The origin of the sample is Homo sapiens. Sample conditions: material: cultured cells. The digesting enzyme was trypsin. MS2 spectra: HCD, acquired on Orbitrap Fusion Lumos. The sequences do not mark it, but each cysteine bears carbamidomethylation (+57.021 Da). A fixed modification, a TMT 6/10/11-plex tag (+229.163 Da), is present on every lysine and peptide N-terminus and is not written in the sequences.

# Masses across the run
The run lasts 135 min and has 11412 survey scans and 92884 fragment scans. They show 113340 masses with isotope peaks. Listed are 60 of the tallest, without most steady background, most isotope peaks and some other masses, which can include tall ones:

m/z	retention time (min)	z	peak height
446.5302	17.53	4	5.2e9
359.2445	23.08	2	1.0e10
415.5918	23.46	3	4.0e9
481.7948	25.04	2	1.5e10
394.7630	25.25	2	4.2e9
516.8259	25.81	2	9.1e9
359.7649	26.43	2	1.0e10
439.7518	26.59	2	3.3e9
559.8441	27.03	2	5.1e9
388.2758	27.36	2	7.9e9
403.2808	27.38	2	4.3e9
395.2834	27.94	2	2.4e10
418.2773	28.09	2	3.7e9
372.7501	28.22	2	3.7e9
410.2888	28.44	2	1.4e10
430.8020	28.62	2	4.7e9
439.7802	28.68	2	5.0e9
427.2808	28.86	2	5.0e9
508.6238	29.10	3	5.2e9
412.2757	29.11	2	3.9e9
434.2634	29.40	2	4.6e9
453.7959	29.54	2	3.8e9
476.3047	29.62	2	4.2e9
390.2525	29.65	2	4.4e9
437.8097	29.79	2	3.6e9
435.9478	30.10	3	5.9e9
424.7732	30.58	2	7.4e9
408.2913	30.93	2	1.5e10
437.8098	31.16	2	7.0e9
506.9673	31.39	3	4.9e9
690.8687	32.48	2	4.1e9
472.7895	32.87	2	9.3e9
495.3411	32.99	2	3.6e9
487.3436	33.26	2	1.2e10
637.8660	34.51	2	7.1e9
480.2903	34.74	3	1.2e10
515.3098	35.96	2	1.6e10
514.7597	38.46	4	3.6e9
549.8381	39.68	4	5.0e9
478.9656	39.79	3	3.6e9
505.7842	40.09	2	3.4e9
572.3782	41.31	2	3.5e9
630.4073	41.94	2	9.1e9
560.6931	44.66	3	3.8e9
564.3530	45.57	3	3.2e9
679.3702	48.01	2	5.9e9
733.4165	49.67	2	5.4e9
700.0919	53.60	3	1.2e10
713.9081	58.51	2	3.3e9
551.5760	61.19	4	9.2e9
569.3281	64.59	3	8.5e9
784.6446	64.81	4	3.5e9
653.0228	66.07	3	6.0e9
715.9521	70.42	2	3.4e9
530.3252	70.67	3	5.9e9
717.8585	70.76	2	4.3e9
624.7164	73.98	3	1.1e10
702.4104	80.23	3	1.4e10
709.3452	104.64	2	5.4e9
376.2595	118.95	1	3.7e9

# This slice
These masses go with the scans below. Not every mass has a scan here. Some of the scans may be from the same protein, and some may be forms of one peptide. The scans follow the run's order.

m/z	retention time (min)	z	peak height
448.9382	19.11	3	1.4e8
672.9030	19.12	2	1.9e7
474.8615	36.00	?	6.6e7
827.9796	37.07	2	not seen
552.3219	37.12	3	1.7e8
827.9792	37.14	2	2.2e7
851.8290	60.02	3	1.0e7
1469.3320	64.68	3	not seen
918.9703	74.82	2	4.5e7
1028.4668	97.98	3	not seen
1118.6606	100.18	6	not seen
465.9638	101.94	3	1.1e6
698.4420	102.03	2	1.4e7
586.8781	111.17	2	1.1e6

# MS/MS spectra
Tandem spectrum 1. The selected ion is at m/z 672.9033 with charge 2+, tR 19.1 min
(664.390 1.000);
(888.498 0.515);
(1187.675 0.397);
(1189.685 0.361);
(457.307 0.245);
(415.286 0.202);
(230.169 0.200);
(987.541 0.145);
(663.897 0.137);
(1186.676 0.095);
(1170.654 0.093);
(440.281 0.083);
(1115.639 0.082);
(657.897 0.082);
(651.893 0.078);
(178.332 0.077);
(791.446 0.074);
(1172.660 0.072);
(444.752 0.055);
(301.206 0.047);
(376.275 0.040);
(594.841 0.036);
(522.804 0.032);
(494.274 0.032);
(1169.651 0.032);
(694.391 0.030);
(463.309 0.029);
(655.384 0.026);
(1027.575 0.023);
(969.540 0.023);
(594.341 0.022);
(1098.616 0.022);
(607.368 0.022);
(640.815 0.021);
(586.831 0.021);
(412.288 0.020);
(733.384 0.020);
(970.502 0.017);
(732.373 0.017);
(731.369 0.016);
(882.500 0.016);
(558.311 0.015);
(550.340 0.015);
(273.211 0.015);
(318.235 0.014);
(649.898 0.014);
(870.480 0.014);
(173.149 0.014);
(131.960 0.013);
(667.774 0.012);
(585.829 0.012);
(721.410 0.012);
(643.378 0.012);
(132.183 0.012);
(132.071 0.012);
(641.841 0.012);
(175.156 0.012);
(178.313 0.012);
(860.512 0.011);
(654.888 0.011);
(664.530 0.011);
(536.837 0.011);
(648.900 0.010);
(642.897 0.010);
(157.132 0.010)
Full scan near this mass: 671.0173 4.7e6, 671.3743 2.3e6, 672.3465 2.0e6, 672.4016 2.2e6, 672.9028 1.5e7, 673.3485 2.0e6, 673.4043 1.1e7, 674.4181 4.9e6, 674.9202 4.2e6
Best hit: ARPPSGSSK
Chance of being right: 0.99
Not ruled out: nothing close
Protein: Zinc finger CCCH-type antiviral protein 1 (ZC3HAV1, Q7Z2W4)
Identified fragments: y1 = 376.275, y2 = 463.309, y3 = 550.340, y4 = 607.368, y5 = 694.391, y6 = 791.446, y7 = 888.498, y7(2+) = 444.752, y8(2+) = 522.804, b1 = 301.206, b2 = 457.307, b7 = 882.500, b8 = 969.540, y7-18 = 870.480, y8-17 = 1027.575, b2-17 = 440.281, b5-17 = 721.410, a1 = 273.211, precursor-18(2+) = 663.897, precursor-17(2+) = 664.390, whole tag = 230.169

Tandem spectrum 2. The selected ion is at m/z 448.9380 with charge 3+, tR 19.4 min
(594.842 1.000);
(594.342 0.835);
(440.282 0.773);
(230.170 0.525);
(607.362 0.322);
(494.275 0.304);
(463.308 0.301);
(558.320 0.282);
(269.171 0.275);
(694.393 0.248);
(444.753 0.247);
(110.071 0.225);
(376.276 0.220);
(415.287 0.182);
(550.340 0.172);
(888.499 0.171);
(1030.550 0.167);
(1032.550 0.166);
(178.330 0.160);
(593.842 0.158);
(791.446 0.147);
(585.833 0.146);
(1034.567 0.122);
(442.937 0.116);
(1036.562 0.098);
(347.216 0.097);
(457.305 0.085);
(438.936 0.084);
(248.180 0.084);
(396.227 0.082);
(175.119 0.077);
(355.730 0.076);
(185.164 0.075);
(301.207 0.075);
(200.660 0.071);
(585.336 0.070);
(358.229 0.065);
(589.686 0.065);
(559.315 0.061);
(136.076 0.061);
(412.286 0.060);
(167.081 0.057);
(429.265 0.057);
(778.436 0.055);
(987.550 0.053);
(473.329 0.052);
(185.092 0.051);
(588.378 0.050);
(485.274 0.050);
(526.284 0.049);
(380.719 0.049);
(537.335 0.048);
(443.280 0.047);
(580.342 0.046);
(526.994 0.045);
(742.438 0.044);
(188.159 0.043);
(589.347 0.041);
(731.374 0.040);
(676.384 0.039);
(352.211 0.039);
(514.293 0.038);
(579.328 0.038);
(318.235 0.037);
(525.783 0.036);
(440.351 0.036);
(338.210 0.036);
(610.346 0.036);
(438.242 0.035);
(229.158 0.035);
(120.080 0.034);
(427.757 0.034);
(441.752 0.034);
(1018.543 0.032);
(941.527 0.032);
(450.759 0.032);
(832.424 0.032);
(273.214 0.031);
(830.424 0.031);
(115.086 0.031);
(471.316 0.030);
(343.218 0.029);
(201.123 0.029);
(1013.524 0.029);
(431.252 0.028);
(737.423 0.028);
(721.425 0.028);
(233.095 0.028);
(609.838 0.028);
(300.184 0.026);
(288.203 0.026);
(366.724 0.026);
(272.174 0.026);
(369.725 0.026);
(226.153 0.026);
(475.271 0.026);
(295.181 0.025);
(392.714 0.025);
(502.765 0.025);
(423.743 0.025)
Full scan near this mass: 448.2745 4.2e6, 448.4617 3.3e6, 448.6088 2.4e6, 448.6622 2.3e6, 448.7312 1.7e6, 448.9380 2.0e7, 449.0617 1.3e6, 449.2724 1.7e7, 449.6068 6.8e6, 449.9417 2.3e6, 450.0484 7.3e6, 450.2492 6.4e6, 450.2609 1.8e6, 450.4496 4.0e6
Same neutral mass as scan 1, in a different charge state and at about the same time. The peaks in common include that scan's y1, y2, y3, y4, y5, y6, y7 and y7(2+).
Best hit: ARPPSGSSK
Chance of being right: 0.99
Not ruled out: nothing close
Protein: Zinc finger CCCH-type antiviral protein 1 (ZC3HAV1, Q7Z2W4)
Identified fragments: y1 = 376.276, y2 = 463.308, y3 = 550.340, y4 = 607.362, y5 = 694.393, y6 = 791.446, y6(2+) = 396.227, y7 = 888.499, y7(2+) = 444.753, b1 = 301.207, b2 = 457.305, b2(2+) = 229.158, b5(2+) = 369.725, b7(2+) = 441.752, b8(2+) = 485.274, y4-18 = 589.347, y4-18(2+) = 295.181, y5-18 = 676.384, y8-17(2+) = 514.293, b2-17 = 440.282, b3-17 = 537.335, b3-17(2+) = 269.171, b5-17 = 721.425, b6-17 = 778.436, a1 = 273.214, precursor-18(3+) = 442.937, whole tag = 230.170

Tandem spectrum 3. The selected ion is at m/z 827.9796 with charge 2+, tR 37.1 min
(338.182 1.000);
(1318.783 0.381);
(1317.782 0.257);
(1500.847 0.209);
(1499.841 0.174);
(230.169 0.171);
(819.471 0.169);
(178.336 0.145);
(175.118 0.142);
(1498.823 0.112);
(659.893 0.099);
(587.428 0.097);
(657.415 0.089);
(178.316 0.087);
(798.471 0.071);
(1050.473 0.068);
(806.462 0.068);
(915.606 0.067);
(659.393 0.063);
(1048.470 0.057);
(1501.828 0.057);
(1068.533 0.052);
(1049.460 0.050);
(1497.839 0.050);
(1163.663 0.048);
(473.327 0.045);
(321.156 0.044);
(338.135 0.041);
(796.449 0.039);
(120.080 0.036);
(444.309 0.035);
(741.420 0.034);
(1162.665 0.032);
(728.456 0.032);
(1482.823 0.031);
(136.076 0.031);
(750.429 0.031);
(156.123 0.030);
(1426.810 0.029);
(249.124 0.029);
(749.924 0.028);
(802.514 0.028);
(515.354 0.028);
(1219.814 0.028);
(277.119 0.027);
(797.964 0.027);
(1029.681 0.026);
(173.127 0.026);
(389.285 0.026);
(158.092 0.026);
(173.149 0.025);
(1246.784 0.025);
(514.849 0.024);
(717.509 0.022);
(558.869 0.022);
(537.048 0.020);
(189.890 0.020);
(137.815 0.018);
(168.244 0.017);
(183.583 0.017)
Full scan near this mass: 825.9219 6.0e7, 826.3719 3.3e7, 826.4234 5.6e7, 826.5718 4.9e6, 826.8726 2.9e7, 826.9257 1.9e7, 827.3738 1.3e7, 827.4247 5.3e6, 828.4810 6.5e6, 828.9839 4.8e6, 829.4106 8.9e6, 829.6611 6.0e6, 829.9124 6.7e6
Best hit: KGTGLLSSDYR
Chance of being right: 0.99
Not ruled out: nothing close
Protein: Zinc finger CCCH-type antiviral protein 1 (ZC3HAV1, Q7Z2W4)
Identified fragments: y1 = 175.118, y2 = 338.182, y10 = 1068.533, b1 = 587.428, b4 = 802.514, b5 = 915.606, b6(2+) = 514.849, b9 = 1317.782, b9(2+) = 659.393, y1-17 = 158.092, y2-17 = 321.156, a3 = 717.509, precursor-17(2+) = 819.471, immonium Y = 136.076, whole tag = 230.169, b6(2+) M+1 = 515.354, b9(2+) M+1 = 659.893, b9 M+1 = 1318.783

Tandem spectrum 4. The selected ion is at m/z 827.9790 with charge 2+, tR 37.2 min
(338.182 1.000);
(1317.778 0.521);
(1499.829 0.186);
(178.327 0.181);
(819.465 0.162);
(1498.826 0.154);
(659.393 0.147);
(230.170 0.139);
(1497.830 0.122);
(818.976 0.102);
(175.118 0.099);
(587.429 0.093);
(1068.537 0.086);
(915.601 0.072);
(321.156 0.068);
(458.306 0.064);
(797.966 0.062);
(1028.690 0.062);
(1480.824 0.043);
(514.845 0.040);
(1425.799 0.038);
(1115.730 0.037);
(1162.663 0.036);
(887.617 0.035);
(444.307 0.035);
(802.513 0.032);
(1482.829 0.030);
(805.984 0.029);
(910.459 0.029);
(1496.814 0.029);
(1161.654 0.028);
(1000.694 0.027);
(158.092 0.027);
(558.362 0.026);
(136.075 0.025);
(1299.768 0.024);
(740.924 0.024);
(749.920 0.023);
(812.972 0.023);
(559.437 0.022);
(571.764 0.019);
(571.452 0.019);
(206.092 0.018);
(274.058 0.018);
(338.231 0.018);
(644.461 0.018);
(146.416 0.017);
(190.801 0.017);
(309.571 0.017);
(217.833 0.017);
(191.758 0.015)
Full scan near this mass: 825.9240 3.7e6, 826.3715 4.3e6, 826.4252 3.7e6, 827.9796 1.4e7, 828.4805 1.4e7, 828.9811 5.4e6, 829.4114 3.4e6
The same precursor as scan 3 and at about the same time. Shared peaks include that scan's b4, b5, b6(2+), b9, b9(2+), y1, y2 and y10.
Best hit: KGTGLLSSDYR
Chance of being right: 0.99
Not ruled out: nothing close
Protein: Zinc finger CCCH-type antiviral protein 1 (ZC3HAV1, Q7Z2W4)
Identified fragments: y1 = 175.118, y2 = 338.182, y8 = 910.459, y10 = 1068.537, b1 = 587.429, b4 = 802.513, b5 = 915.601, b5(2+) = 458.306, b6 = 1028.690, b6(2+) = 514.845, b7 = 1115.730, b7(2+) = 558.362, b9 = 1317.778, b9(2+) = 659.393, b10 = 1480.824, b10(2+) = 740.924, y1-17 = 158.092, y2-17 = 321.156, b9-18 = 1299.768, a1 = 559.437, a6 = 1000.694, precursor-18(2+) = 818.976, precursor-17(2+) = 819.465, immonium Y = 136.075, whole tag = 230.170

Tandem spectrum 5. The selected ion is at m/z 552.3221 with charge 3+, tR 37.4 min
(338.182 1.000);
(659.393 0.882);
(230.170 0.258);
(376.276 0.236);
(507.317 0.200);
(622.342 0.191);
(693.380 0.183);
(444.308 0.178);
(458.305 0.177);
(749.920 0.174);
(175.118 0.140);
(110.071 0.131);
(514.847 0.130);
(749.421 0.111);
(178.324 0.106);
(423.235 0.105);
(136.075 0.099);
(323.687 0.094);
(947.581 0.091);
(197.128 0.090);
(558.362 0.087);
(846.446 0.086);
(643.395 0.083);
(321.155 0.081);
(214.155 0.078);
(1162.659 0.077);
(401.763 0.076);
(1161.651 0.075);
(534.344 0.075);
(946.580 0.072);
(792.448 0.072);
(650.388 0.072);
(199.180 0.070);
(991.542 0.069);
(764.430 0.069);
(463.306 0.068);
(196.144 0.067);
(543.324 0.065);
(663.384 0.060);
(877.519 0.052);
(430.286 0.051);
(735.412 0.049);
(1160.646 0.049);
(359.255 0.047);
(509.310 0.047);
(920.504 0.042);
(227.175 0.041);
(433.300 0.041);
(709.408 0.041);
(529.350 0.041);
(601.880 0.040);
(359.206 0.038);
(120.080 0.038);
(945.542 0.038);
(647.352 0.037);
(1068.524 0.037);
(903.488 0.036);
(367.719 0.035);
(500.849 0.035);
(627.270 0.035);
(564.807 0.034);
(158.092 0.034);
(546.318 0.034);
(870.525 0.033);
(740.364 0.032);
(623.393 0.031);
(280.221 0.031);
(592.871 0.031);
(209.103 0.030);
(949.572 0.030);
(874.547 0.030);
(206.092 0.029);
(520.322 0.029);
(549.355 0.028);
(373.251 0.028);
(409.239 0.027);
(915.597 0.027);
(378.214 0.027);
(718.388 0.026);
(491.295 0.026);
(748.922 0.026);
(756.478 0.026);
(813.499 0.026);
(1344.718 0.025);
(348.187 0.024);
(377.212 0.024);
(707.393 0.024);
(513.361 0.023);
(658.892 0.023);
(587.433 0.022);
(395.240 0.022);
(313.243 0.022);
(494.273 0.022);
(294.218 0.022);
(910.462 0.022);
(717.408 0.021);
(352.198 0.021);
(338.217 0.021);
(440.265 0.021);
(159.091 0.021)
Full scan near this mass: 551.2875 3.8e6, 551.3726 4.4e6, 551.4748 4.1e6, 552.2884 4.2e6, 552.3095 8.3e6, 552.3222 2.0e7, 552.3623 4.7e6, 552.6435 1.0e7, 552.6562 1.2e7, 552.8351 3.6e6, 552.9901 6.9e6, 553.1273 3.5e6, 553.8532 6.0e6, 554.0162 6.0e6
The same neutral mass as scan 3, in a different charge state and at about the same time. The peaks in common include that scan's b1, b5, b6(2+), b9(2+), y1, y2 and y10.
Best hit: KGTGLLSSDYR
Chance of being right: 0.99
Not ruled out: nothing close
Protein: Zinc finger CCCH-type antiviral protein 1 (ZC3HAV1, Q7Z2W4)
Identified fragments: y1 = 175.118, y2 = 338.182, y5 = 627.270, y6 = 740.364, y8 = 910.462, y10 = 1068.524, b1 = 587.433, b1(2+) = 294.218, b3(2+) = 373.251, b4(2+) = 401.763, b5 = 915.597, b5(2+) = 458.305, b6(2+) = 514.847, b7(2+) = 558.362, b8(2+) = 601.880, b9(2+) = 659.393, y1-17 = 158.092, y2-17 = 321.155, b7-18(2+) = 549.355, b8-18(2+) = 592.871, b9-18(2+) = 650.388, precursor-18(3+) = 546.318, immonium Y = 136.075, whole tag = 230.170

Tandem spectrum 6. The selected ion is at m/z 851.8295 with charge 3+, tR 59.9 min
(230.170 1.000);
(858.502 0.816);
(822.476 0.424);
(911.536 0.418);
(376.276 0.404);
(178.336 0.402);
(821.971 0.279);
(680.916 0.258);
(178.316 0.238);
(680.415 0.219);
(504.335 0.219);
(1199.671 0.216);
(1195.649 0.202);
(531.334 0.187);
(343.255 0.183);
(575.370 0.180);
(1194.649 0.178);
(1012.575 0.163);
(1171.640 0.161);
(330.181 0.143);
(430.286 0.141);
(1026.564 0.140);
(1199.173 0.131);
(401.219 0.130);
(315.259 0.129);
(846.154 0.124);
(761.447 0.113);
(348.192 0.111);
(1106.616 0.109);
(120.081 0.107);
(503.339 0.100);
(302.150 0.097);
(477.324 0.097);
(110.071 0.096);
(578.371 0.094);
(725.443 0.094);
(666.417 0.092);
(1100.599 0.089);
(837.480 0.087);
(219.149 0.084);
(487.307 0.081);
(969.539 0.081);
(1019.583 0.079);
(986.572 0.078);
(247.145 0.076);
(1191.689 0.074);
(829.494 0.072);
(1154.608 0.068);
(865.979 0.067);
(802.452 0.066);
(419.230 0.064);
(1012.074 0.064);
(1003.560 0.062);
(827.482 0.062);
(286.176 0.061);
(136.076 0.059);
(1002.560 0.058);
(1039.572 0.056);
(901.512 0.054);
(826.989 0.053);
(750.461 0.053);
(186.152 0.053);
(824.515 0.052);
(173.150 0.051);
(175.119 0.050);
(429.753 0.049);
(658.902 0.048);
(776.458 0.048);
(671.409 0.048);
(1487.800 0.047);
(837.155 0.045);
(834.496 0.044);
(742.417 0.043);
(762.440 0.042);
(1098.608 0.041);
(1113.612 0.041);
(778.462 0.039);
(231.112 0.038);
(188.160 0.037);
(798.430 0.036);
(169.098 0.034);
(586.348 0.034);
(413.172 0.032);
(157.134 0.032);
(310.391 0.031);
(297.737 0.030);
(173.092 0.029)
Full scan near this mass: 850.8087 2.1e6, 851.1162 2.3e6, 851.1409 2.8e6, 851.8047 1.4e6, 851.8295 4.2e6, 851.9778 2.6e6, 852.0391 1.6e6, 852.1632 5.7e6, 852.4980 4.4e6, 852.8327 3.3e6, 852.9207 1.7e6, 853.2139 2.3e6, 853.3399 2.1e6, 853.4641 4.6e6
Best hit: LSTPSSVTKPAN(deam)SVFTTK
Chance of being right: 0.99
Not ruled out: nothing close
Protein: Zinc finger CCCH-type antiviral protein 1 (ZC3HAV1, Q7Z2W4)
Identified fragments: y1 = 376.276, y2 = 477.324, y3 = 578.371, y4 = 725.443, y5 = 824.515, y6 = 911.536, y7 = 1026.564, y9 = 1194.649, y10(2+) = 776.458, y11(2+) = 826.989, y15(2+) = 1012.074, b1 = 343.255, b2 = 430.286, b3 = 531.334, b6 = 802.452, b7 = 901.512, b8 = 1002.560, b9(2+) = 680.415, b12(2+) = 821.971, y15-17(2+) = 1003.560, b9-18(2+) = 671.409, a1 = 315.259, a3 = 503.339, precursor-17(3+) = 846.154, internal VFT-18 = 330.181, internal VFT = 348.192, internal PSSVTK = 829.494, immonium F = 120.081, whole tag = 230.170, b9(2+) M+1 = 680.916, b12(2+) M+1 = 822.476, y9 M+1 = 1195.649

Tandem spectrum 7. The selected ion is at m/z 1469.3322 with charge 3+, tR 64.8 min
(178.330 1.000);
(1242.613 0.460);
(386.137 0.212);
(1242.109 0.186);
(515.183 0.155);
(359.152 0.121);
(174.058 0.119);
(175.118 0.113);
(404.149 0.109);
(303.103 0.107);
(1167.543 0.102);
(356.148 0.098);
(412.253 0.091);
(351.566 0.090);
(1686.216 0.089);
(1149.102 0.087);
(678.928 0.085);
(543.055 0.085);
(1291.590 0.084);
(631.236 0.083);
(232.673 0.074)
Best hit: unassigned

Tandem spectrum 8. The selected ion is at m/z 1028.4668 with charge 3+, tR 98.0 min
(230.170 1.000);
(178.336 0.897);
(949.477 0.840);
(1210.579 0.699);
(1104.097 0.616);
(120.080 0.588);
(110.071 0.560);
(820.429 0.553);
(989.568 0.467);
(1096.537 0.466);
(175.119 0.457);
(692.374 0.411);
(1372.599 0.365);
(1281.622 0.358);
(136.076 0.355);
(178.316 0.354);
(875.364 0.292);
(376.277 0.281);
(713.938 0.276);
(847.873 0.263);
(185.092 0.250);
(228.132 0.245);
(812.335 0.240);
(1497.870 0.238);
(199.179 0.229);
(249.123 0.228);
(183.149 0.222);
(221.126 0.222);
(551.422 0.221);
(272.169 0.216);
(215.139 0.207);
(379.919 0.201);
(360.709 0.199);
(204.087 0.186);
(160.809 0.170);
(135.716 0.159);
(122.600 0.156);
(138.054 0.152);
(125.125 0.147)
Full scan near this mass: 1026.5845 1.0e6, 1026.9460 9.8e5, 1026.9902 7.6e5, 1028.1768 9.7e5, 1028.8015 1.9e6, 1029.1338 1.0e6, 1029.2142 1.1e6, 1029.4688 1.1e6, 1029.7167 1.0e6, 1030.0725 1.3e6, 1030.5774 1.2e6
Best hit: no peptide assigned

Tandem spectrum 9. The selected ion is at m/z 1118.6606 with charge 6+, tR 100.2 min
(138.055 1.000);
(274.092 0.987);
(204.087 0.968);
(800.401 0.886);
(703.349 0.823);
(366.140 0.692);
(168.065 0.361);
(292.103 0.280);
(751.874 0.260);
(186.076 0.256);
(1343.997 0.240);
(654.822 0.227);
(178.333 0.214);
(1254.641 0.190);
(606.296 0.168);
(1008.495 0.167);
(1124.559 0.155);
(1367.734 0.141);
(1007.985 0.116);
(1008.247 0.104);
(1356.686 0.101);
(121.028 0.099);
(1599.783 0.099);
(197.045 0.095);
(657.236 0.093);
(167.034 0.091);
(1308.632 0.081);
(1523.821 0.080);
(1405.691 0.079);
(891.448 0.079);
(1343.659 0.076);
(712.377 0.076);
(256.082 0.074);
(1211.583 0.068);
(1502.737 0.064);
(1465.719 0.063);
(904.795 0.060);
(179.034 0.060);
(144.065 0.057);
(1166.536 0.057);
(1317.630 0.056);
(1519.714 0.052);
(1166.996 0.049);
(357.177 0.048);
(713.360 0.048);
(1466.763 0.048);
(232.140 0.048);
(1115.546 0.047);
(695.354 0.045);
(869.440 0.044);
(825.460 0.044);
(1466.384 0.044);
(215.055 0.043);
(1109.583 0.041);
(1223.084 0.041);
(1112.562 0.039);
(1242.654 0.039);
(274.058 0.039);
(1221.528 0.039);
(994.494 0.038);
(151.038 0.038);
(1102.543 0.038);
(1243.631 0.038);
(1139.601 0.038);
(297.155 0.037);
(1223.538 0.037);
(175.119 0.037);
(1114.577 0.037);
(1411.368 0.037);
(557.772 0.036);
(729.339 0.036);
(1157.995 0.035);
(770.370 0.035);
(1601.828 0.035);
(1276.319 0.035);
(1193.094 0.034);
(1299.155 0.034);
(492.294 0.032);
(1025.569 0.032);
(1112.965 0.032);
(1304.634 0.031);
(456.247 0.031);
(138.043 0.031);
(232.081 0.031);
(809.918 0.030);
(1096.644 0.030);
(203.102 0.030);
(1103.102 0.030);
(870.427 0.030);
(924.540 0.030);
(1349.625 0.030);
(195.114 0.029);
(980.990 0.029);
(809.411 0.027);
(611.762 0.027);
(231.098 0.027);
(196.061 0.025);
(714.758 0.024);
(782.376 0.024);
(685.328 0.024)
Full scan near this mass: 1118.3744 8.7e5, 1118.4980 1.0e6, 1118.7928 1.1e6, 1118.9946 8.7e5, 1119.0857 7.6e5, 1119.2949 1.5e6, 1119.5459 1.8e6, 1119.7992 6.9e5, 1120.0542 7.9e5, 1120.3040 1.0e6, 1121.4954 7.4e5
Best hit: unassigned

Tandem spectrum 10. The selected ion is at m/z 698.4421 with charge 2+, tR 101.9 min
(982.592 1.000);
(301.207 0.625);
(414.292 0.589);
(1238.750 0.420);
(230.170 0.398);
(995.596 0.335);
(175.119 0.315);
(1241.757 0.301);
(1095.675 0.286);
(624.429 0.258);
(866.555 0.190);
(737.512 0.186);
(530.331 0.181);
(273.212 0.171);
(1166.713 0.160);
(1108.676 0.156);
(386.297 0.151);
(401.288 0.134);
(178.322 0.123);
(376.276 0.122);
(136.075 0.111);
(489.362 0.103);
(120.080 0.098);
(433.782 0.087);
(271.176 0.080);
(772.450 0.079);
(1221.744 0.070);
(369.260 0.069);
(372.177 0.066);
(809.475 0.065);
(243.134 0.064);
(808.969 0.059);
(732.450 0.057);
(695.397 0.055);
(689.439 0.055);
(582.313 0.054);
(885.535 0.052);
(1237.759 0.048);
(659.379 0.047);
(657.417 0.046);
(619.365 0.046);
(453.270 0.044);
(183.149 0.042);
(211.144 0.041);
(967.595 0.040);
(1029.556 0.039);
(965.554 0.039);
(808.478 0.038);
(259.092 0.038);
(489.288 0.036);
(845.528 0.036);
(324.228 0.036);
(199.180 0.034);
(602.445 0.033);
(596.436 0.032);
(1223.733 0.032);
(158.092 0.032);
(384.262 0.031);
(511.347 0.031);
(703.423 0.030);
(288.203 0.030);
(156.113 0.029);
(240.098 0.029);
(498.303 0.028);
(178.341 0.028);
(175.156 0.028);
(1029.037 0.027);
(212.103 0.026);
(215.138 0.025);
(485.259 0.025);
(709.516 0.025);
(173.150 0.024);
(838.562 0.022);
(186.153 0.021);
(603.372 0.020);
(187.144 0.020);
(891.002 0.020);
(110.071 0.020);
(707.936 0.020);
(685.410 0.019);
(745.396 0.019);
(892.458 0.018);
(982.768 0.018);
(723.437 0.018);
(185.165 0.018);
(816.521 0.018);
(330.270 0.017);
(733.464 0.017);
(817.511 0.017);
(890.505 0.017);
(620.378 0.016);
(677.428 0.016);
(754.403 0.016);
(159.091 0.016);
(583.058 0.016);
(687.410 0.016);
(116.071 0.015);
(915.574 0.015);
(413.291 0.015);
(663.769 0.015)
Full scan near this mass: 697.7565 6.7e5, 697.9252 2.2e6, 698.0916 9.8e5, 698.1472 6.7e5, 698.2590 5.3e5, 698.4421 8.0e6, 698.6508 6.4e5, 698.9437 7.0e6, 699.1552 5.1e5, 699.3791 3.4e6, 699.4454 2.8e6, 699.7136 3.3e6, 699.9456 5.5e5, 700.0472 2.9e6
Best hit: ALPILEELLR
Chance of being right: 0.99
Not ruled out: nothing close
Protein: Protein O-mannosyl-transferase TMTC3 (TMTC3, Q6ZXV5)
Identified fragments: y1 = 175.119, y2 = 288.203, y3 = 401.288, y4 = 530.331, y5 = 659.379, y6 = 772.450, y7 = 885.535, y8 = 982.592, y9 = 1095.675, b1 = 301.207, b2 = 414.292, b3 = 511.347, b4 = 624.429, b5 = 737.512, b6 = 866.555, b7 = 995.596, b8 = 1108.676, y1-17 = 158.092, y2-17 = 271.176, y3-17 = 384.262, a1 = 273.212, a2 = 386.297, a4 = 596.436, a5 = 709.516, a6 = 838.562, precursor-18(2+) = 689.439, internal LP-28 = 183.149, internal LP = 211.144, internal LE-28 = 215.138, internal LE = 243.134, internal EE = 259.092, internal LPI = 324.228, internal LEE = 372.177, internal PILE = 453.270, internal ILEE = 485.259, internal PILEE = 582.313, internal PILEEL = 695.397, whole tag = 230.170

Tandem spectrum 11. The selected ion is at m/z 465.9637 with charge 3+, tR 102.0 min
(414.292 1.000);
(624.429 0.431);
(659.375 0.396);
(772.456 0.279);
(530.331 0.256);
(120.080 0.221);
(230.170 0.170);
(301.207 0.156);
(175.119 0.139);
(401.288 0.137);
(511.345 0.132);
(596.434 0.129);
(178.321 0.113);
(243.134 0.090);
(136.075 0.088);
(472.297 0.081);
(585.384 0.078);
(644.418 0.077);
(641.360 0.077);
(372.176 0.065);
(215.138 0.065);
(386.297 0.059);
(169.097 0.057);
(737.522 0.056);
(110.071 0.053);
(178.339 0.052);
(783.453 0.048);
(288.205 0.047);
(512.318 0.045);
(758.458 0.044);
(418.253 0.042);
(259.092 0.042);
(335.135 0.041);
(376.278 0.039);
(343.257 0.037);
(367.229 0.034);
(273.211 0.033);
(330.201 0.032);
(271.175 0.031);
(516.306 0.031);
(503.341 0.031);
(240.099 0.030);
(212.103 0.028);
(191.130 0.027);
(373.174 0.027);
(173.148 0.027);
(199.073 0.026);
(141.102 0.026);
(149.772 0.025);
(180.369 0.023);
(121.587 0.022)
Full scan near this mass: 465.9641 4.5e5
The same neutral mass as scan 10, at another charge and at about the same time. Shared peaks include scan 10's b4, b5, y1, y2, y3, y4, y5 and y6.
Best hit: ALPILEELLR
Chance of being right: 0.99
Not ruled out: nothing close
Protein: Protein O-mannosyl-transferase TMTC3 (TMTC3, Q6ZXV5)
Identified fragments: y1 = 175.119, y2 = 288.205, y3 = 401.288, y4 = 530.331, y5 = 659.375, y6 = 772.456, b1 = 301.207, b2 = 414.292, b3 = 511.345, b4 = 624.429, b5 = 737.522, y2-17 = 271.175, y4-18 = 512.318, y5-18 = 641.360, a1 = 273.211, a2 = 386.297, a4 = 596.434, internal LE-28 = 215.138, internal LE = 243.134, internal EE = 259.092, internal LEE = 372.176, whole tag = 230.170

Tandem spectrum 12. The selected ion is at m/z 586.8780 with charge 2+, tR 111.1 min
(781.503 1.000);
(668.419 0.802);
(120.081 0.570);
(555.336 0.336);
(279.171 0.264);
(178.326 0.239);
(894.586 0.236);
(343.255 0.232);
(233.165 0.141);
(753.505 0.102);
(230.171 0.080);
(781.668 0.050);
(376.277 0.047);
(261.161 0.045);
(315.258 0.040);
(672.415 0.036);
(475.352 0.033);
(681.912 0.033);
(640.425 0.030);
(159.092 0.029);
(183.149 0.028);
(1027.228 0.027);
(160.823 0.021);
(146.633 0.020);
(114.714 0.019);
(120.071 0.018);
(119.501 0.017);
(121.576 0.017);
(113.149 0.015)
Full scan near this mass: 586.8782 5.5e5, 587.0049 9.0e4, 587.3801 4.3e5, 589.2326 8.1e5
Best hit: LPDLIIFL
Chance of being right: 0.98
Not ruled out: nothing close
Protein: Small ribosomal subunit protein uS2m (MRPS2, Q9Y399)
Identified fragments: y2 = 279.171, b1 = 343.255, b3 = 555.336, b4 = 668.419, b5 = 781.503, b6 = 894.586, y2-18 = 261.161, a1 = 315.258, a4 = 640.425, a5 = 753.505, immonium F = 120.081, whole tag = 230.171

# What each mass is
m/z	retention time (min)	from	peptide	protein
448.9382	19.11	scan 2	ARPPSGSSK	ZC3HAV1
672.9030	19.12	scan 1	ARPPSGSSK	ZC3HAV1
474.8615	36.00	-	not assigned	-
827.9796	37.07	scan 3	KGTGLLSSDYR	ZC3HAV1
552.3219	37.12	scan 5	KGTGLLSSDYR	ZC3HAV1
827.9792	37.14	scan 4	KGTGLLSSDYR	ZC3HAV1
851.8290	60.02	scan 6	LSTPSSVTKPAN(deam)SVFTTK	ZC3HAV1
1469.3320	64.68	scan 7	not assigned	-
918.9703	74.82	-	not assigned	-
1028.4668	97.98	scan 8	not assigned	-
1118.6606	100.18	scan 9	not assigned	-
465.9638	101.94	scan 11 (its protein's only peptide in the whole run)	ALPILEELLR	TMTC3 (rests on one peptide)
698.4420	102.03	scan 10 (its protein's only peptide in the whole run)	ALPILEELLR	TMTC3 (rests on one peptide)
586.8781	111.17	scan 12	LPDLIIFL	MRPS2

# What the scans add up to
- Scans 1, 2, 3, 4, 5 and 6: 3 peptides of Zinc finger CCCH-type antiviral protein 1 (ZC3HAV1, Q7Z2W4). These scans cover residues 306-314, 401-411 and 589-606 of its 902 residues.